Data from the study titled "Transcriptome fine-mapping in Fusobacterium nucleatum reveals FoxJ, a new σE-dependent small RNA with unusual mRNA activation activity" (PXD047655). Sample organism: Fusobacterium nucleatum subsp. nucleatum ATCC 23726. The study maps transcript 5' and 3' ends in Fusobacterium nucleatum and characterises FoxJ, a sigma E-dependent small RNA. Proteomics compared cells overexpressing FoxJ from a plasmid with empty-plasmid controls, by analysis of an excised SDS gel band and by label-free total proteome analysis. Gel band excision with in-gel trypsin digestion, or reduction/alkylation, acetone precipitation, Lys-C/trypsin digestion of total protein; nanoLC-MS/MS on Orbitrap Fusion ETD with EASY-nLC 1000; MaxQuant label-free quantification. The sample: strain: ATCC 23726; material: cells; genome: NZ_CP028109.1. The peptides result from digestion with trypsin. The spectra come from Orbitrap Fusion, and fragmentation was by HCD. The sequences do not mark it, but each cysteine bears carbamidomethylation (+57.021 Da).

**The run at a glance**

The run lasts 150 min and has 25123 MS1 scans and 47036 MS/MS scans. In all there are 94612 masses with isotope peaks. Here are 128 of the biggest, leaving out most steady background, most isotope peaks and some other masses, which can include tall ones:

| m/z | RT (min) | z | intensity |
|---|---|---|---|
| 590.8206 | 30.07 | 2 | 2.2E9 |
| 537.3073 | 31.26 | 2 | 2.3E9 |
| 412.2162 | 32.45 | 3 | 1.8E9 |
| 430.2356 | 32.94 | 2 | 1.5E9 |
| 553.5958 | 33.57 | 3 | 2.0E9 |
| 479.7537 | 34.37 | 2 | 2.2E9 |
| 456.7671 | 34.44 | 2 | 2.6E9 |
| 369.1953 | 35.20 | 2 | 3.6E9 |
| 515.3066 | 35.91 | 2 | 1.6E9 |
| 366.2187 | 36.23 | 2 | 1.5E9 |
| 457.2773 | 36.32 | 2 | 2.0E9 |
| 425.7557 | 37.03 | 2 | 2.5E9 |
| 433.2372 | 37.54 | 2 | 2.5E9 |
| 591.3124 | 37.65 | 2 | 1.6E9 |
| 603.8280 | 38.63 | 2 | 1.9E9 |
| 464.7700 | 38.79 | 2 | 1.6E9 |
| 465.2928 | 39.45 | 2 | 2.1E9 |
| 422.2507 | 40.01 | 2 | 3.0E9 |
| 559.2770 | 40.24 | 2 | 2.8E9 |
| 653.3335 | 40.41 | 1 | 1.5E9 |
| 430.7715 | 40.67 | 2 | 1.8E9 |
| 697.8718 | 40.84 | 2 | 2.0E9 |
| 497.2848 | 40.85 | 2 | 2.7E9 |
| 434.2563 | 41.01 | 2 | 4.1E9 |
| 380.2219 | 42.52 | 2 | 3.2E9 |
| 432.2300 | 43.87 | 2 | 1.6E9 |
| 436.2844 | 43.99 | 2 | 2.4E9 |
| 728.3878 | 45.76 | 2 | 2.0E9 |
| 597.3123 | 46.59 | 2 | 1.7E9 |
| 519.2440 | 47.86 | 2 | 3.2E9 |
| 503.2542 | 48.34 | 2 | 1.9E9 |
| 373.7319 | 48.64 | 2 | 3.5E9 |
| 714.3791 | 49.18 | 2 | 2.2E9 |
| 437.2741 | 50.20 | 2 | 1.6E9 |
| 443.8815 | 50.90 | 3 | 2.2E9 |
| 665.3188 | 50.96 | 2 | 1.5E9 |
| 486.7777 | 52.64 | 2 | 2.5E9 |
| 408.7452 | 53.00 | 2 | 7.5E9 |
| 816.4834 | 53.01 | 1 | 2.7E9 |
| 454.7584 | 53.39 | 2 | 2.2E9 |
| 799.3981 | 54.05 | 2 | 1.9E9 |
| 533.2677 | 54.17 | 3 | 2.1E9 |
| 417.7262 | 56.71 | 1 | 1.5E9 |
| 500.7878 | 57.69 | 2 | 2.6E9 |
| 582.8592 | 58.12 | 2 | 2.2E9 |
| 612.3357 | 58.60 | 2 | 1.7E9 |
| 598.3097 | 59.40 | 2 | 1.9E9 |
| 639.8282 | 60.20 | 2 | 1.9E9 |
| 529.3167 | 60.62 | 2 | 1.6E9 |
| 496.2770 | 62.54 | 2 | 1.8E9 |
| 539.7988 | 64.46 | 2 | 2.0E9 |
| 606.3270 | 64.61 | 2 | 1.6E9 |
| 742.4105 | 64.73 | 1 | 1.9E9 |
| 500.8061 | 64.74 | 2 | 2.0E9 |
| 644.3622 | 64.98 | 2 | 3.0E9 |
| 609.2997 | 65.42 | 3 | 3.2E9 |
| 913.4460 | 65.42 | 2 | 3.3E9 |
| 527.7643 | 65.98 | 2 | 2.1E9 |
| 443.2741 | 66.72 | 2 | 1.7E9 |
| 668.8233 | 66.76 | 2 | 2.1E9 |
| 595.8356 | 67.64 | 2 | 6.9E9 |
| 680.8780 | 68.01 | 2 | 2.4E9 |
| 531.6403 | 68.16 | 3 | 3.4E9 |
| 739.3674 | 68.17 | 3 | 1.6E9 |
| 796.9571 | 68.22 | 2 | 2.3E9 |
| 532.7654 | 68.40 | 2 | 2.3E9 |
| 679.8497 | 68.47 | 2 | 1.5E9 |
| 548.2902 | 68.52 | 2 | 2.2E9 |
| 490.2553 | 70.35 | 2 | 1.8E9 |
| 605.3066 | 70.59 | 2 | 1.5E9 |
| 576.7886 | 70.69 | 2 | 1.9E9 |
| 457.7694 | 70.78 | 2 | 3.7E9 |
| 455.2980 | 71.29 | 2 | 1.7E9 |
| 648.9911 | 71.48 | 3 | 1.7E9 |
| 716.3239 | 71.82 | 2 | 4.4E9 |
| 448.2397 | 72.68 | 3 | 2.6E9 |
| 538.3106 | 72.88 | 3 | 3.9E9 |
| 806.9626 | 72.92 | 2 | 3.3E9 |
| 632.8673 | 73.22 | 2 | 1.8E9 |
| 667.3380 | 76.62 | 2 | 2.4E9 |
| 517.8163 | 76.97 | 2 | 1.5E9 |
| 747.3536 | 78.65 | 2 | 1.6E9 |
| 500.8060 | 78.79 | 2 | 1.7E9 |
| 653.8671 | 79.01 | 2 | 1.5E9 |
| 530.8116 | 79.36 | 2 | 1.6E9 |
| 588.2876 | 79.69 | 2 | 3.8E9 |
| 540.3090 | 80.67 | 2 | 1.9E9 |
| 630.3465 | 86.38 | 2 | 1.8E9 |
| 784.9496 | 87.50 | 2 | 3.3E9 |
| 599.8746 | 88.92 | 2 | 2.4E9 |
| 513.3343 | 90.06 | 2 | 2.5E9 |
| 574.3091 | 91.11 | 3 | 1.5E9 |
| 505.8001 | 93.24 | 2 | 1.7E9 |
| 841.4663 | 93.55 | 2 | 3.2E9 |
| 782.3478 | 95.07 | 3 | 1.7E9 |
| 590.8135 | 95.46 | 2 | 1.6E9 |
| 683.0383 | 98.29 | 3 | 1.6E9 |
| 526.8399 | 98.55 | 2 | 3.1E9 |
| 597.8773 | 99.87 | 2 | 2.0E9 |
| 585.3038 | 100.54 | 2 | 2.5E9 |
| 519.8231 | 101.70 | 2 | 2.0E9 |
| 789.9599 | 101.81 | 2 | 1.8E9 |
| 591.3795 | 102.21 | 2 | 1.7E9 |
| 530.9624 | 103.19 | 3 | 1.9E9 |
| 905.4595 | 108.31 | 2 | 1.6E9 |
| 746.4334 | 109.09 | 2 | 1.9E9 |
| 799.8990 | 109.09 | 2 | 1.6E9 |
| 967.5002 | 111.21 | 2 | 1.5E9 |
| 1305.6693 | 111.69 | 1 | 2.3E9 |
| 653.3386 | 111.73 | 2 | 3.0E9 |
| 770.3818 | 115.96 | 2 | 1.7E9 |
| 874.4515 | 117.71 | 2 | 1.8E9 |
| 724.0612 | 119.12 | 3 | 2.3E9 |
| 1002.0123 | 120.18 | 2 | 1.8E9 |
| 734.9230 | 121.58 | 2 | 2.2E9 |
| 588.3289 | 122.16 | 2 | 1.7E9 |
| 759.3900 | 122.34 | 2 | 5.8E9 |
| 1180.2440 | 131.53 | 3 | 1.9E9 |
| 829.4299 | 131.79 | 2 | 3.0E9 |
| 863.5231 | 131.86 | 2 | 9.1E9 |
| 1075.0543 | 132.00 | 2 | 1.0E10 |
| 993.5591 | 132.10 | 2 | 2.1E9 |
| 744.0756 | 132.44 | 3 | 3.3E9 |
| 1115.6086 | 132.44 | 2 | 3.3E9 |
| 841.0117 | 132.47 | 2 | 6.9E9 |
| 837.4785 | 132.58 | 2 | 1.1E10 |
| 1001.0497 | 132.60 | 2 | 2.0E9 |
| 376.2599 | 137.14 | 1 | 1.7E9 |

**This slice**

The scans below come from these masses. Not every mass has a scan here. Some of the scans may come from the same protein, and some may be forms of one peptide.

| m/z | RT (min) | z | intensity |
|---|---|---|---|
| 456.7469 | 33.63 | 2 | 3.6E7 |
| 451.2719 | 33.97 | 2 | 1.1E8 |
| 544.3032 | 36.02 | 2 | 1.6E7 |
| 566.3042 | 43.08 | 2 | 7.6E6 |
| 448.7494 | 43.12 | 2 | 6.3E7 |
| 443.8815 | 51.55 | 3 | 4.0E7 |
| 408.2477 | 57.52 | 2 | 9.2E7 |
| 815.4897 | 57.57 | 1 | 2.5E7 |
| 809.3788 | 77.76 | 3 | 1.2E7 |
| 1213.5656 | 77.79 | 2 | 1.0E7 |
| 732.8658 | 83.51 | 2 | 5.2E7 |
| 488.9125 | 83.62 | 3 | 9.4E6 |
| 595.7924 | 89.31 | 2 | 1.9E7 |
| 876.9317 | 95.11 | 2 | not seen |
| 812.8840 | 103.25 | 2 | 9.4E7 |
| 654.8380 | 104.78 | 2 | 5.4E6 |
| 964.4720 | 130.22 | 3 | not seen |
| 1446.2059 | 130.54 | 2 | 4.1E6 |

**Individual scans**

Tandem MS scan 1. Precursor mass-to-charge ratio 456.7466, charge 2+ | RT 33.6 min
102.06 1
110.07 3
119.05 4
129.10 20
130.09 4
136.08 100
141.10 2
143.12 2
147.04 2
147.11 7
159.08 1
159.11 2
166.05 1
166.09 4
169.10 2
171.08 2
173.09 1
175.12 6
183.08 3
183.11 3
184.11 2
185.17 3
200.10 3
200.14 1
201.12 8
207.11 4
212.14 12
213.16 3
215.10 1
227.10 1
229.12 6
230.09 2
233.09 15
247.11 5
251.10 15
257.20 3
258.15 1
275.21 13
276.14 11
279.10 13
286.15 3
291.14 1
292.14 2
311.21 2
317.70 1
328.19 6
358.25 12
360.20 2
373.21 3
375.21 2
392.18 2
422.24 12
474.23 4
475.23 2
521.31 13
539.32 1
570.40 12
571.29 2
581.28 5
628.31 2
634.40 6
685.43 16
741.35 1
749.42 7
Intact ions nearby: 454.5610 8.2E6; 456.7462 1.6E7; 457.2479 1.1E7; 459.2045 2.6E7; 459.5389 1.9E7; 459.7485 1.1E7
Peak assignments: y1-H2O (129.10), y1-NH3 (130.09), Y immonium (136.08), y1 (147.11), internal-IV-CO (185.17), internal-DI-CO (201.12), internal-IV (213.16), internal-DI (229.12), internal-VM(ox) (247.11), a2 (251.10), y2-H2O (257.20), y2 (275.21), internal-M(ox)K (276.14), b2 (279.10), y5^2 (317.70), internal-DIV (328.19), y3-CH4SO (358.25), internal-IVM(ox) (360.20), internal-VM(ox)K (375.21), b3 (392.18), y3 (422.24), y4 (521.31), y5-CH4SO (570.40), y5 (634.40), y6-CH4SO (685.43), y6 (749.42)
Proposed peptide: YDIVM(ox)KK 0.99
From: Trigger factor (tig, Q8R5Z2)

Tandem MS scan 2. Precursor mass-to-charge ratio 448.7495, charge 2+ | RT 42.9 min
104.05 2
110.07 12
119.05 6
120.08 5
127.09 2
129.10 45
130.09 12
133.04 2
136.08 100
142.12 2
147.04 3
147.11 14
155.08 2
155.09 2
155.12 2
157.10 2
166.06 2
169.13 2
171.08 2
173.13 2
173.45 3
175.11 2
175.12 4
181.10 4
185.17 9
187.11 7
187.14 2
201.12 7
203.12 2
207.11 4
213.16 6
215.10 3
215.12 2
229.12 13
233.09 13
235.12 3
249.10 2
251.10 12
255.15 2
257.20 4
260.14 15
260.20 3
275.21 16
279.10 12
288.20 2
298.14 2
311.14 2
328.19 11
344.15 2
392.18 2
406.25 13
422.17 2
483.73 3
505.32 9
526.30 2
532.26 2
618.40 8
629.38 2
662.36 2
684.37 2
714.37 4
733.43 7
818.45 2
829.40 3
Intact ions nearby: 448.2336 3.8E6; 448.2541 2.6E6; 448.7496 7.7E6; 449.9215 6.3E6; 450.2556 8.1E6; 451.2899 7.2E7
Against scan 1, the neutral mass is about 15.99 Da lighter. The peaks in common include scan 1's b2, b3, y1 and y2. Moved by the same mass: scan 1's y3 to 406.25, y4 to 505.32, y5 to 618.40, y6 to 733.43.
Peak assignments: M immonium (104.05), y1-H2O (129.10), y1-NH3 (130.09), Y immonium (136.08), y1 (147.11), internal-IV-CO (185.17), internal-DI-CO (201.12), internal-IV (213.16), internal-DI (229.12), a2 (251.10), y2-H2O (257.20), internal-MK (260.14), y2 (275.21), b2 (279.10), internal-DIV (328.19), b3 (392.18), y3 (406.25), y4 (505.32), y5 (618.40), y6 (733.43)
Proposed peptide: YDIVMKK 0.99
From: Trigger factor (tig, Q8R5Z2)

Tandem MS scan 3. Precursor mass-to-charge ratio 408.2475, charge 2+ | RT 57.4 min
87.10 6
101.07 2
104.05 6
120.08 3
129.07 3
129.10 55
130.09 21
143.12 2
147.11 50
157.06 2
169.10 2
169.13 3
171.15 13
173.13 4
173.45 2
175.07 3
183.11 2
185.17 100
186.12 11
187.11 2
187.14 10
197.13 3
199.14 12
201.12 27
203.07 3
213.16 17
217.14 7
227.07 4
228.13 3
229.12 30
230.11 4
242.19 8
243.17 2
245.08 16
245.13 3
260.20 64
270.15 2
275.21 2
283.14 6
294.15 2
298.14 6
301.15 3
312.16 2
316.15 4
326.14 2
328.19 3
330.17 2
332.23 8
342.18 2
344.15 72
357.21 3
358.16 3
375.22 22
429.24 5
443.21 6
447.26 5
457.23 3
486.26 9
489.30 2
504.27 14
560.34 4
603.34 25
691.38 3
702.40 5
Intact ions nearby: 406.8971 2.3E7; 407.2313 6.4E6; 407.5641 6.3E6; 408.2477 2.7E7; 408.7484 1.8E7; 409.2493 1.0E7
Peak assignments: y1-H2O (129.10), y1-NH3 (130.09), y1 (147.11), internal-VV-CO (171.15), a2 (185.17), internal-VV (199.14), internal-VE-CO (201.12), b2 (213.16), internal-ED-H2O (227.07), internal-VE (229.12), y2-H2O (242.19), y2-NH3 (243.17), internal-ED (245.08), y2 (260.20), internal-VED-H2O (326.14), internal-VVE (328.19), internal-VED (344.15), y3-H2O (357.21), internal-EDL (358.16), y3 (375.22), internal-VVED (443.21), internal-VEDL (457.23), y4-H2O (486.26), y4 (504.27), y5 (603.34), y6 (702.40)
Proposed peptide: LVVEDLK 0.99
From: NH(3)-dependent NAD(+) synthetase (nadE, Q8REA7)

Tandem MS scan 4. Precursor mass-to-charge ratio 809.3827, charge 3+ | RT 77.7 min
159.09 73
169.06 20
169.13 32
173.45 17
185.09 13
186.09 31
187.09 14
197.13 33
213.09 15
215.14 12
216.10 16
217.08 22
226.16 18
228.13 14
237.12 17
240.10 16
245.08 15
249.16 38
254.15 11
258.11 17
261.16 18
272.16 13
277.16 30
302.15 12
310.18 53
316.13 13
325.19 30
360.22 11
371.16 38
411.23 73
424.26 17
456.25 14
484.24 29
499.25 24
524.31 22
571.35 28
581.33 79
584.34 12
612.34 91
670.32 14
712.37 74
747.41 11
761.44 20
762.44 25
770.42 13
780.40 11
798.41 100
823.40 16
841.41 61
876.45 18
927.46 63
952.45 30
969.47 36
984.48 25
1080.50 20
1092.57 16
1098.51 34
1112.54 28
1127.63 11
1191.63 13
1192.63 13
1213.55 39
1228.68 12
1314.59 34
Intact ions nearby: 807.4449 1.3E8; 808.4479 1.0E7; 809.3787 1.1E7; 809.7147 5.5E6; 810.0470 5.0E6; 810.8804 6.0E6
Peak assignments: W immonium (159.09), internal-PS (185.09), internal-GQ (186.09), internal-LT-H2O (197.13), internal-LT (215.14), internal-TD (217.08), b2 (226.16), internal-EQ-H2O (240.10), internal-DE (245.08), internal-GLT-H2O (254.15), internal-EQ (258.11), internal-GLT (272.16), internal-MGL (302.15), y2 (310.18), internal-WE (316.13), internal-PSAD (371.16), y3 (411.23), internal-PSADL (484.24), b5 (499.25), y4 (524.31), y5 (581.33), a6 (584.34), b6 (612.34), internal-PSADLW (670.32), y6 (712.37), a7 (770.42), b7-H2O (780.40), b7 (798.41), y7-H2O (823.40), y7 (841.41), b8 (927.46), y8-NH3 (952.45), y8 (969.47), b9 (984.48), y9-H2O (1080.50), y9 (1098.51), b10 (1112.54), y10 (1213.55), y11 (1314.59)
Proposed peptide: KPSADLWEGQTDEQEMGLTYK 0.90
From: NH(3)-dependent NAD(+) synthetase (nadE, Q8REA7)

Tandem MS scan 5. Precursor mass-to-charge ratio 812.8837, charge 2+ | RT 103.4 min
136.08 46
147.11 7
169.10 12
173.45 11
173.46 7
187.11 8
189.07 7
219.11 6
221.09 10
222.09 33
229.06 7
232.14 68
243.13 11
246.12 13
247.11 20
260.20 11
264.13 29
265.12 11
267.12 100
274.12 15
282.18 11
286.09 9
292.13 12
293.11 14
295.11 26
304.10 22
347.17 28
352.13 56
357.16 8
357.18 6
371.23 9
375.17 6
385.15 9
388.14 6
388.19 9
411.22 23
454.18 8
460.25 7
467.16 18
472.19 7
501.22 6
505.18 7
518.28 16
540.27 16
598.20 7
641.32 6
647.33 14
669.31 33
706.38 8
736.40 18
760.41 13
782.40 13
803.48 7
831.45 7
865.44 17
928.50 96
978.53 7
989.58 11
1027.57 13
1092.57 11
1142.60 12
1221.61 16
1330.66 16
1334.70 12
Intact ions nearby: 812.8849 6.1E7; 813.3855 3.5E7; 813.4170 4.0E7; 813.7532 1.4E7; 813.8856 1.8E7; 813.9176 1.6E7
Peak assignments: Y immonium (136.08), y1 (147.11), internal-PA (169.10), internal-GM (189.07), internal-YG (221.09), internal-LE (243.13), y2 (260.20), a2 (267.12), internal-PAL (282.18), b2 (295.11), internal-GMD (304.10), b3 (352.13), y3-H2O (371.23), internal-EEE (388.14), internal-PALE (411.22), internal-YGMD (467.16), internal-LEEE (501.22), y4 (518.28), internal-PALEE (540.27), b5 (598.20), y5 (647.33), internal-PALEEE (669.31), y6 (760.41), y7 (831.45), y8 (928.50), y9 (1027.57), y10 (1142.60), y12 (1330.66)
Proposed peptide: MYGMDVPALEEELK 0.99
From: Trigger factor (tig, Q8R5Z2)

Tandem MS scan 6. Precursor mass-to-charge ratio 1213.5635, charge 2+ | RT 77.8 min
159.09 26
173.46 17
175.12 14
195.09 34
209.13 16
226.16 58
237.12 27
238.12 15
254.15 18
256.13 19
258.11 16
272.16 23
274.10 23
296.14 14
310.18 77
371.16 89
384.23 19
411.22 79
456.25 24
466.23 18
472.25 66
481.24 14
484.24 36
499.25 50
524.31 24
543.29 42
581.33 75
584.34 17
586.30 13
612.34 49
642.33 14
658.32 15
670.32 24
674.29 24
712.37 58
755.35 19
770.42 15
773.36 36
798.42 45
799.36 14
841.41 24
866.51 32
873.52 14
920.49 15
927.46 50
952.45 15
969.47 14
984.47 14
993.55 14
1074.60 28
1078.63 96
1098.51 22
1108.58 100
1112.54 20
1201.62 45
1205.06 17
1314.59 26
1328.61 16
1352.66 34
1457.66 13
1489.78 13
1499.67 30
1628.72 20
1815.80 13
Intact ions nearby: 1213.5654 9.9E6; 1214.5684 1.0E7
The same neutral mass as scan 4, in a different charge state and at about the same time. Shared peaks include that scan's y3, y4, y5, y6, y7, y8, y9 and y11.
Peak assignments: W immonium (159.09), b2-NH3 (209.13), b2 (226.16), internal-PSA-H2O (238.12), internal-GLT-H2O (254.15), internal-PSA (256.13), internal-EQ (258.11), internal-GLT (272.16), internal-SAD (274.10), y2 (310.18), internal-PSAD (371.16), b4 (384.23), y3 (411.22), b5-H2O (481.24), internal-PSADL (484.24), b5 (499.25), y4 (524.31), y5 (581.33), a6 (584.34), b6 (612.34), internal-PSADLW (670.32), y6 (712.37), a7 (770.42), b7 (798.42), y7 (841.41), b8 (927.46), y8-NH3 (952.45), y8 (969.47), y9 (1098.51), b10 (1112.54), prec-NH3^2 (1205.06), y11 (1314.59), b12 (1328.61), b13 (1457.66), y13 (1499.67), y14 (1628.72)
Proposed peptide: KPSADLWEGQTDEQEMGLTYK 0.99
From: NH(3)-dependent NAD(+) synthetase (nadE, Q8REA7)

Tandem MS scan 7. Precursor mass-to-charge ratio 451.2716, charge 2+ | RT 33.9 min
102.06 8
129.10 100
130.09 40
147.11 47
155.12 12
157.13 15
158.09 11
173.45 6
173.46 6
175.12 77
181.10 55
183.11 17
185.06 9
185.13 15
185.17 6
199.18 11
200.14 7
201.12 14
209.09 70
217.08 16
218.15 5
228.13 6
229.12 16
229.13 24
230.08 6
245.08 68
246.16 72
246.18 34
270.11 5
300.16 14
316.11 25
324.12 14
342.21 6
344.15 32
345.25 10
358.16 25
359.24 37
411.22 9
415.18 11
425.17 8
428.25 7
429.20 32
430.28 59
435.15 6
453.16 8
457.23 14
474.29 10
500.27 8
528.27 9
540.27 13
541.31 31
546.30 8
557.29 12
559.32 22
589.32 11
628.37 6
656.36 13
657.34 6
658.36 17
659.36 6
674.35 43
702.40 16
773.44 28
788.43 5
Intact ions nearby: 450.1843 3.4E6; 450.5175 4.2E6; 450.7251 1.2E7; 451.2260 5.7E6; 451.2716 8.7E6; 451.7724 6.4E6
Peak assignments: E immonium (102.06), y1-H2O (129.10), y1-NH3 (130.09), y1 (147.11), b2-NH3 (183.11), b2 (200.14), y2 (246.18), internal-AID (300.16), internal-DEV (344.15), y3 (345.25), internal-IDE (358.16), b4-NH3 (411.22), b4 (428.25), internal-AIDE (429.20), internal-IDEV (457.23), y4 (474.29), b5-NH3 (540.27), b5 (557.29), y5 (589.32), a6 (628.37), b6 (656.36), y6 (702.40), y7 (773.44)
Proposed peptide: KAIDEVVK 0.99
From: Trigger factor (tig, Q8R5Z2)
Probable co-eluting peptide: EPDEAIAR [z=2] - y1 (175.12), y2 (246.16), y3 (359.24), y4 (430.28), y5 (559.32), y6 (674.35)

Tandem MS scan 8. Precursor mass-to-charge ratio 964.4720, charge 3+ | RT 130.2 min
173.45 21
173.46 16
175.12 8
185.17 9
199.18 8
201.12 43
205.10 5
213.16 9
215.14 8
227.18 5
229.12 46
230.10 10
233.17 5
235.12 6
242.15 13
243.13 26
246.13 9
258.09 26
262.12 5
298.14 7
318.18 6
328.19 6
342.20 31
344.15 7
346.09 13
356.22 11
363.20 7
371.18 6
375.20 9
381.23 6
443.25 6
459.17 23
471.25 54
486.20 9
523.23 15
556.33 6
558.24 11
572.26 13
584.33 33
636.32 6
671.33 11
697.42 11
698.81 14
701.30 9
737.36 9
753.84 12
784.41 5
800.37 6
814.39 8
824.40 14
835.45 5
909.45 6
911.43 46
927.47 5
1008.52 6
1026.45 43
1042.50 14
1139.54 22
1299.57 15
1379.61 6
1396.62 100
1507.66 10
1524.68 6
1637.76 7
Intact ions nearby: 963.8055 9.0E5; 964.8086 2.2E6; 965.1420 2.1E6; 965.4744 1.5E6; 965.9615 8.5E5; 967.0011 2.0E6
Peak assignments: y1 (175.12), internal-IV-CO (185.17), internal-II-CO (199.18), a2 (201.12), internal-IV (213.16), internal-TI (215.14), internal-II (227.18), b2 (229.12), internal-PC-CO (230.10), internal-LQ (242.15), internal-IE (243.13), internal-PC (258.09), y4^2 (262.12), internal-DIV (328.19), b3 (342.20), internal-IDD (344.15), internal-DDD (346.09), internal-IIE (356.22), y3 (363.20), internal-PCI (371.18), a4 (443.25), internal-IDDD (459.17), b4 (471.25), internal-PCID (486.20), y4 (523.23), a5 (556.33), b5 (584.33), y5 (636.32), b6 (697.42), y12^2 (698.81), y6 (737.36), y13-H2O^2 (753.84), y7 (824.40), b8-H2O (909.45), y8 (911.43), b8 (927.47), y9 (1026.45), b9 (1042.50), y10 (1139.54), y11 (1299.57), y12 (1396.62), y13-NH3 (1507.66), y13 (1524.68), y14 (1637.76)
Proposed peptide: DIIEIIDDDIVLQPCIDSSTICSTR 0.99
From: Transcriptional regulator, Rrf2 family (HMPREF0397_1568, D5RED3)

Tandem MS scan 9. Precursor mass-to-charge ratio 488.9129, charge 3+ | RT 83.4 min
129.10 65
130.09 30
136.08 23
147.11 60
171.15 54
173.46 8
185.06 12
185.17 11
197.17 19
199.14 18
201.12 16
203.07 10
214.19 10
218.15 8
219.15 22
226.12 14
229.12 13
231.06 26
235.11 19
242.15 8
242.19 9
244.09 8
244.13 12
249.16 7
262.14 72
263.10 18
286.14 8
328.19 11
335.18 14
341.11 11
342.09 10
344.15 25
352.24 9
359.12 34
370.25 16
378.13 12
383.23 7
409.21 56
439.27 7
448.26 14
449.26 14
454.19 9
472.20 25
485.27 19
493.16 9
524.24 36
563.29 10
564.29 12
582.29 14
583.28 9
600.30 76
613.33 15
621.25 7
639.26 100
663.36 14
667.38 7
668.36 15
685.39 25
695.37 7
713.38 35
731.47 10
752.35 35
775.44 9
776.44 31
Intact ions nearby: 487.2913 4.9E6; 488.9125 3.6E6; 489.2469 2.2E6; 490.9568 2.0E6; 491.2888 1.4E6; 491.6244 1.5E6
Peak assignments: y1-H2O (129.10), y1-NH3 (130.09), y1 (147.11), internal-DL-CO (201.12), internal-DD-CO (203.07), a2 (214.19), internal-DL (229.12), internal-DD (231.06), internal-DF-CO (235.11), internal-IQ (242.15), b2 (242.19), internal-QD (244.09), y2-H2O (244.13), y2 (262.14), internal-DF (263.10), internal-DDL (344.15), b3-H2O (352.24), internal-QDD (359.12), b3 (370.25), internal-DDF (378.13), y3 (409.21), internal-IQDD (472.20), b4 (485.27), internal-DDFD (493.16), y4 (524.24), b5-H2O (582.29), b5-NH3 (583.28), b5 (600.30), y5-H2O (621.25), y5 (639.26), a6 (685.39), b6-H2O (695.37), b6 (713.38), y6 (752.35)
Proposed peptide: KIQDDLLDDFDK 0.99
From: Transcriptional regulator, Rrf2 family (HMPREF0397_1568, D5RED3)

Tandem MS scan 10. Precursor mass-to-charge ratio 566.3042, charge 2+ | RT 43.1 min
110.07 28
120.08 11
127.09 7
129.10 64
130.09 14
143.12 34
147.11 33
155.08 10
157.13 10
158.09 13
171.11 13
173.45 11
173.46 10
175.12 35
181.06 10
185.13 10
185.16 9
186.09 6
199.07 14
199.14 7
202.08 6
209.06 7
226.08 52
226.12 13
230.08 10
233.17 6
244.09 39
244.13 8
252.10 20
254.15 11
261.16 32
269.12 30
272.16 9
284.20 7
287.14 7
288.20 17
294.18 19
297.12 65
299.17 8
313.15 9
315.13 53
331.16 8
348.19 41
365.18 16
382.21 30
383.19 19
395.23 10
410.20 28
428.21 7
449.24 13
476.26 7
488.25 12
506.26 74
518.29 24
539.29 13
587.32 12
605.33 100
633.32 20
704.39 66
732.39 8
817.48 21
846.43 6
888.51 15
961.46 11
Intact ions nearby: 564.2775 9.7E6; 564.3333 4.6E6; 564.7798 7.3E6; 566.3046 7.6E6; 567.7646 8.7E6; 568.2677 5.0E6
Peak assignments: y1-H2O (129.10), y1-NH3 (130.09), y1 (147.11), internal-AL-CO (157.13), internal-NA-CO (158.09), internal-AL (185.13), internal-NA (186.09), internal-VV (199.14), internal-SN (202.08), b2-H2O (226.08), b2 (244.09), y2-NH3 (244.13), y2 (261.16), internal-ALV (284.20), a3 (287.14), b3-H2O (297.12), internal-NAL (299.17), b3 (315.13), y3-NH3 (331.16), y3 (348.19), b4-H2O (410.20), b4 (428.21), y4 (449.24), y5-H2O (488.25), y5 (506.26), y6-H2O (587.32), y6 (605.33), y7 (704.39), y8 (817.48), y9 (888.51)
Proposed peptide: ENALVVGTSNK 0.99
From: NH(3)-dependent NAD(+) synthetase (nadE, Q8REA7)

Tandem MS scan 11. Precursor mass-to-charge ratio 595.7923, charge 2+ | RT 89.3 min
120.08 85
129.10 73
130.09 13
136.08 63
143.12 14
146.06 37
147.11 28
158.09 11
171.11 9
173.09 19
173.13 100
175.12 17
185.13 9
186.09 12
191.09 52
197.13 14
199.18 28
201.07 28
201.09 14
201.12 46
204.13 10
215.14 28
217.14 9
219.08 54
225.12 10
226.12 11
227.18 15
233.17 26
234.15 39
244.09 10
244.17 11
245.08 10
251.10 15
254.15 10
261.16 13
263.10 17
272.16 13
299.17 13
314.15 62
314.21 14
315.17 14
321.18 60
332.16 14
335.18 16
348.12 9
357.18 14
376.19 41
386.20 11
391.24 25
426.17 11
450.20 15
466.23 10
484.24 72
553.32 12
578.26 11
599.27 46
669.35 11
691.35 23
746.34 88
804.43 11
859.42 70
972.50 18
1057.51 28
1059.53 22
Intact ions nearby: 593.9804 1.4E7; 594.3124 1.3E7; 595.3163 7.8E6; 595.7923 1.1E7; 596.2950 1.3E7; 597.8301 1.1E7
Peak assignments: F immonium (120.08), y1-H2O (129.10), y1-NH3 (130.09), Y immonium (136.08), y1 (147.11), a2 (191.09), internal-IL-CO (199.18), b2-H2O (201.07), b2 (219.08), internal-IL (227.18), internal-LF-CO (233.17), y2 (234.15), internal-YS (251.10), internal-LF (261.16), internal-FD (263.10), b3-H2O (314.15), internal-SIL (314.21), y3 (321.18), b3 (332.16), internal-LFD (376.19), internal-FDY (426.17), y4-H2O (466.23), y4 (484.24), y5 (599.27), y6 (746.34), y7 (859.42), y8 (972.50), y9 (1059.53)
Proposed peptide: MSILFDYSSK 0.99
From: NH(3)-dependent NAD(+) synthetase (nadE, Q8REA7)
Probable co-eluting peptide: SLNAIIQDMGK [z=2] - b2 (201.12), y2 (204.13), b3 (315.17), y3 (335.18), b4 (386.20), y4 (450.20), y5 (578.26), y6 (691.35), y7 (804.43)

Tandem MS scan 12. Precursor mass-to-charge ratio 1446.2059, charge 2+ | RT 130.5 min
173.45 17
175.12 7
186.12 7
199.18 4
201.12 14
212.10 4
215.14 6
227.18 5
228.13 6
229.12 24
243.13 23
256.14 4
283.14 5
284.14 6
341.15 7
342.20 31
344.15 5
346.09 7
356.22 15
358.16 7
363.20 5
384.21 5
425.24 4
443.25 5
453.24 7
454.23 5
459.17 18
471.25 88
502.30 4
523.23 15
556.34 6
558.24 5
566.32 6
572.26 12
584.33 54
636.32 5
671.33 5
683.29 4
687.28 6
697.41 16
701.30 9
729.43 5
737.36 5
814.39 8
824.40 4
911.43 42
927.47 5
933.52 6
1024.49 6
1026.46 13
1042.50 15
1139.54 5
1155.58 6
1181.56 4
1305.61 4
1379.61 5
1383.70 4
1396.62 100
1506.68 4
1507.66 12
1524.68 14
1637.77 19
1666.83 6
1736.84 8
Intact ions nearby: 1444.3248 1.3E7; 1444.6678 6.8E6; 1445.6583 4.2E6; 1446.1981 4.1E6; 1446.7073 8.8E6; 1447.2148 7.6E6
The same neutral mass as scan 8, in a different charge state and at about the same time. The peaks in common include that scan's y6, y7, y8, y9, y10, y12, y13 and y14.
Peak assignments: y1 (175.12), internal-II-CO (199.18), a2 (201.12), internal-TI (215.14), internal-II (227.18), b2 (229.12), internal-IE (243.13), b3 (342.20), internal-IDD (344.15), internal-DDD (346.09), internal-IIE (356.22), y3 (363.20), a4 (443.25), b4-H2O (453.24), internal-IDDD (459.17), b4 (471.25), y4 (523.23), a5 (556.34), b5-H2O (566.32), b5 (584.33), y5 (636.32), b6 (697.41), y6 (737.36), y7 (824.40), y8 (911.43), b8 (927.47), b9-H2O (1024.49), y9 (1026.46), b9 (1042.50), y10 (1139.54), b10 (1155.58), y12 (1396.62), y13-H2O (1506.68), y13-NH3 (1507.66), y13 (1524.68), y14 (1637.77), y15 (1736.84)
Proposed peptide: DIIEIIDDDIVLQPCIDSSTICSTR 0.99
From: Transcriptional regulator, Rrf2 family (HMPREF0397_1568, D5RED3)

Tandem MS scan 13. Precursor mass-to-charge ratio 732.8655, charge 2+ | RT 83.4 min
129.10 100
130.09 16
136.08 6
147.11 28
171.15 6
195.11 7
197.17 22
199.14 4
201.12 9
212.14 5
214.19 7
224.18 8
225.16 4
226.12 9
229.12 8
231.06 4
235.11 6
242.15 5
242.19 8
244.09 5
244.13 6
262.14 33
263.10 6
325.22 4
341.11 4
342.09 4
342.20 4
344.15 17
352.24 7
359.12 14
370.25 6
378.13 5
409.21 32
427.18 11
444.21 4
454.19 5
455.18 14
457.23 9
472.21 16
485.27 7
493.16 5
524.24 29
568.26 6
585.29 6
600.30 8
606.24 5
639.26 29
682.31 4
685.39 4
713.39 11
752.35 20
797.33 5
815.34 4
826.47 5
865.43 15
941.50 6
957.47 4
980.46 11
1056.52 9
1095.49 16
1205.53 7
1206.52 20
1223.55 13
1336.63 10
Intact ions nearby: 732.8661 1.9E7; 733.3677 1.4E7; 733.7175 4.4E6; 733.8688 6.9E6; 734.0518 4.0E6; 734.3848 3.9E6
Same neutral mass as scan 9, at another charge and at about the same time. Shared peaks include scan 9's b5, b6, y1, y2, y3, y4, y5 and y6.
Peak assignments: y1-H2O (129.10), y1-NH3 (130.09), y1 (147.11), internal-DL-CO (201.12), a2 (214.19), b2-H2O (224.18), b2-NH3 (225.16), internal-DL (229.12), internal-DD (231.06), internal-DF-CO (235.11), internal-IQ (242.15), b2 (242.19), internal-QD (244.09), y2-H2O (244.13), y2 (262.14), internal-DF (263.10), internal-DLL (342.20), internal-DDL (344.15), b3-H2O (352.24), internal-QDD (359.12), b3 (370.25), internal-DDF (378.13), y3 (409.21), internal-DDLL (457.23), internal-IQDD (472.21), b4 (485.27), internal-DDFD (493.16), y4 (524.24), b5 (600.30), y5 (639.26), a6 (685.39), b6 (713.39), y6 (752.35), b7 (826.47), y7 (865.43), b8 (941.50), y8 (980.46), b9 (1056.52), y9 (1095.49), y10-H2O (1205.53), y10-NH3 (1206.52), y10 (1223.55), y11 (1336.63)
Proposed peptide: KIQDDLLDDFDK 0.99
From: Transcriptional regulator, Rrf2 family (HMPREF0397_1568, D5RED3)

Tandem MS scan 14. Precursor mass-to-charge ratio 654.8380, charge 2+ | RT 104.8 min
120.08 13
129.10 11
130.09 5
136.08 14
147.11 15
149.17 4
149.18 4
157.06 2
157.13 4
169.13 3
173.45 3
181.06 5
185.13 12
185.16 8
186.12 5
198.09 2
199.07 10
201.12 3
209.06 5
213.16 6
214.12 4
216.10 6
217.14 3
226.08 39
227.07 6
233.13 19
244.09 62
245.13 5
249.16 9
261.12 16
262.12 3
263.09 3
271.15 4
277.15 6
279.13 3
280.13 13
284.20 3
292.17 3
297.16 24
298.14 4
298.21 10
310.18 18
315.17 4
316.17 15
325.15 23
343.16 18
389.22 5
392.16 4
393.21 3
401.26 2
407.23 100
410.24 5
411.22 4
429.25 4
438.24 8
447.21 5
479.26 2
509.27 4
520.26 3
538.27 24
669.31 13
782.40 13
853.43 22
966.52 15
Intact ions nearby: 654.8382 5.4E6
Peak assignments: y1-H2O (129.10), y1-NH3 (130.09), Y immonium (136.08), y1 (147.11), internal-LA-CO (157.13), internal-LA (185.13), internal-VL-CO (185.16), internal-NV-CO (186.12), internal-VL (213.16), internal-NV (214.12), a2 (216.10), internal-IM-CO (217.14), b2-H2O (226.08), b2-NH3 (227.07), internal-PY-CO (233.13), b2 (244.09), internal-IM (245.13), internal-PY (261.12), internal-MM (263.09), internal-VLA (284.20), y2-H2O (292.17), internal-LAI (298.21), y2 (310.18), a3 (315.17), internal-AIM (316.17), b3-H2O (325.15), b3 (343.16), y3-H2O (389.22), internal-MPY (392.16), y3 (407.23), internal-LAIM (429.25), b4-H2O (438.24), internal-AIMM (447.21), b5-H2O (509.27), y4-H2O (520.26), y4 (538.27), y5 (669.31), y6 (782.40), y7 (853.43), y8 (966.52)
Proposed peptide: ENVLAIMMPYK 0.99
From: NH(3)-dependent NAD(+) synthetase (nadE, Q8REA7)

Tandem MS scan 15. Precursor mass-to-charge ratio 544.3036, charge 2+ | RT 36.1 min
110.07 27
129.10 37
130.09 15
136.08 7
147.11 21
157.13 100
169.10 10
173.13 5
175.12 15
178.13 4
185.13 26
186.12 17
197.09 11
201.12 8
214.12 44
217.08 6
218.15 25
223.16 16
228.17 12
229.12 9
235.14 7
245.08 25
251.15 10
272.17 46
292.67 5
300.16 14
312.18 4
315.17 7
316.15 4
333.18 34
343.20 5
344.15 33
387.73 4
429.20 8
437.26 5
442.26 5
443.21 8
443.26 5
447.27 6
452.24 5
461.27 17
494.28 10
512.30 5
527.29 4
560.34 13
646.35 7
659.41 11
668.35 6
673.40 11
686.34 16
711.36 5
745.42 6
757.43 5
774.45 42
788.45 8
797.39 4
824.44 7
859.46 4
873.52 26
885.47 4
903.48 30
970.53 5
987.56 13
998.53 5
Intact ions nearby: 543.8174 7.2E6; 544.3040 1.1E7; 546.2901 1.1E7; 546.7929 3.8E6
Peak assignments: y1-H2O (129.10), y1-NH3 (130.09), y1 (147.11), a2 (157.13), b2 (185.13), y2-NH3 (201.12), y2 (218.15), b3 (300.16), y3-H2O (315.17), y3-NH3 (316.15), y3 (333.18), internal-VKN(deam) (343.20), internal-DEV (344.15), b4 (429.20), internal-DEVV (443.21), y4-H2O (443.26), y8^2 (452.24), y4 (461.27), y5 (560.34), y6 (659.41), y7 (788.45), y8-H2O (885.47), y8 (903.48)
Proposed peptide: AIDEVVKN(deam)AK 0.99
From: Trigger factor (tig, Q8R5Z2)

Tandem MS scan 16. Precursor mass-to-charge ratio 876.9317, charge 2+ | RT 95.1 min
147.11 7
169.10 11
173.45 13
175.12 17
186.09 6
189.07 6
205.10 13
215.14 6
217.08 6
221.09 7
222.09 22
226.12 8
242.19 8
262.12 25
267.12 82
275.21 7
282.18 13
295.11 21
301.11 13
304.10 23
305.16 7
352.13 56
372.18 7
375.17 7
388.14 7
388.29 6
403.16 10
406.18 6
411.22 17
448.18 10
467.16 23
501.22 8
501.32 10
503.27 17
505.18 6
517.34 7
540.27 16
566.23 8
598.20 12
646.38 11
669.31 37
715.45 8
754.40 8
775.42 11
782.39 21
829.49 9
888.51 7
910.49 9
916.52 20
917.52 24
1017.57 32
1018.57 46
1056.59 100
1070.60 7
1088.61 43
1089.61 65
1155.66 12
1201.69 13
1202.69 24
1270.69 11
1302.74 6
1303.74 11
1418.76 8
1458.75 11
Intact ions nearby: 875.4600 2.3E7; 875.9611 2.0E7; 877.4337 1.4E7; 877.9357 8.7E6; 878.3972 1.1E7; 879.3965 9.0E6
Relative to scan 5, the neutral mass is about 128.10 Da heavier. Recurring here: that scan's b2, b3, b5 and y1. Moved by the same mass: scan 5's y2 to 388.29 (y3 here), y4 to 646.38 (y5 here), y5 to 775.42 (y6 here), y6 to 888.51 (y7 here), y8 to 1056.59 (y9 here).
Peak assignments: y1 (147.11), a2 (267.12), y2 (275.21), internal-PAL (282.18), b2 (295.11), internal-GMD (304.10), b3 (352.13), internal-LEE (372.18), internal-EEE (388.14), y3 (388.29), internal-GMDV (403.16), internal-PALE (411.22), internal-YGMD (467.16), internal-LEEE (501.22), y4 (517.34), internal-PALEE (540.27), b5 (598.20), y5 (646.38), internal-PALEEE (669.31), y6 (775.42), y7 (888.51), y9 (1056.59), y10 (1155.66), y11 (1270.69), y13 (1458.75)
Proposed peptide: MYGMDVPALEEELKK 0.99
From: Trigger factor (tig, Q8R5Z2)
Probable co-eluting peptide: FGGADTLATSNTIAAAIR [z=2] - y1 (175.12), b2 (205.10), b3 (262.12), b5 (448.18), y5 (501.32), y7 (715.45), y8 (829.49), y9 (916.52), y10 (1017.57), y11 (1088.61), y12 (1201.69), y13 (1302.74)

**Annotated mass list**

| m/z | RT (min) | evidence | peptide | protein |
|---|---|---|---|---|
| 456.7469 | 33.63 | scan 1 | YDIVM(ox)KK | tig |
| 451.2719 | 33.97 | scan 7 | KAIDEVVK | tig |
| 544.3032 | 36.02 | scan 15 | AIDEVVKN(deam)AK | tig |
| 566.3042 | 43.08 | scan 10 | ENALVVGTSNK | nadE |
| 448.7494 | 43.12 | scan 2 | YDIVMKK | tig |
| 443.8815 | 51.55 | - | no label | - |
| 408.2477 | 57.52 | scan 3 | LVVEDLK | nadE |
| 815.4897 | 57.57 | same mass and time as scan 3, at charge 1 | LVVEDLK | nadE |
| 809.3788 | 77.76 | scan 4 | KPSADLWEGQTDEQEMGLTYK | nadE |
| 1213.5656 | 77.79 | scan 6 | KPSADLWEGQTDEQEMGLTYK | nadE |
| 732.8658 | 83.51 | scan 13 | KIQDDLLDDFDK | Transcriptional regulator, Rrf2 family (D5RED3) |
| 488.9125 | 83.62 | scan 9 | KIQDDLLDDFDK | Transcriptional regulator, Rrf2 family (D5RED3) |
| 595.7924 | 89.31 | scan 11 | MSILFDYSSK | nadE |
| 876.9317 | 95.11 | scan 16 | MYGMDVPALEEELKK | tig |
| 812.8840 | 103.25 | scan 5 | MYGMDVPALEEELK | tig |
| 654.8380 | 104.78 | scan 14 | ENVLAIMMPYK | nadE |
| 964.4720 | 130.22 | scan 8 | DIIEIIDDDIVLQPCIDSSTICSTR | Transcriptional regulator, Rrf2 family (D5RED3) |
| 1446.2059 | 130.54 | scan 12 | DIIEIIDDDIVLQPCIDSSTICSTR | Transcriptional regulator, Rrf2 family (D5RED3) |

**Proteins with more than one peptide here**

- Scans 1, 2, 5, 7, 15 and 16: 5 peptides of Trigger factor (tig, Q8R5Z2). These scans cover residues 386-400 and 413-429 of its 429 residues.
- Scans 3, 4, 6, 10, 11 and 14: 5 peptides of NH(3)-dependent NAD(+) synthetase (nadE, Q8REA7). These scans cover residues 55-65, 77-83, 119-139 and 185-205 of its 258 residues.
- Scans 8, 9, 12 and 13: 2 peptides of Transcriptional regulator, Rrf2 family (HMPREF0397_1568, D5RED3). These scans cover residues 78-102 and 114-125 of its 140 residues.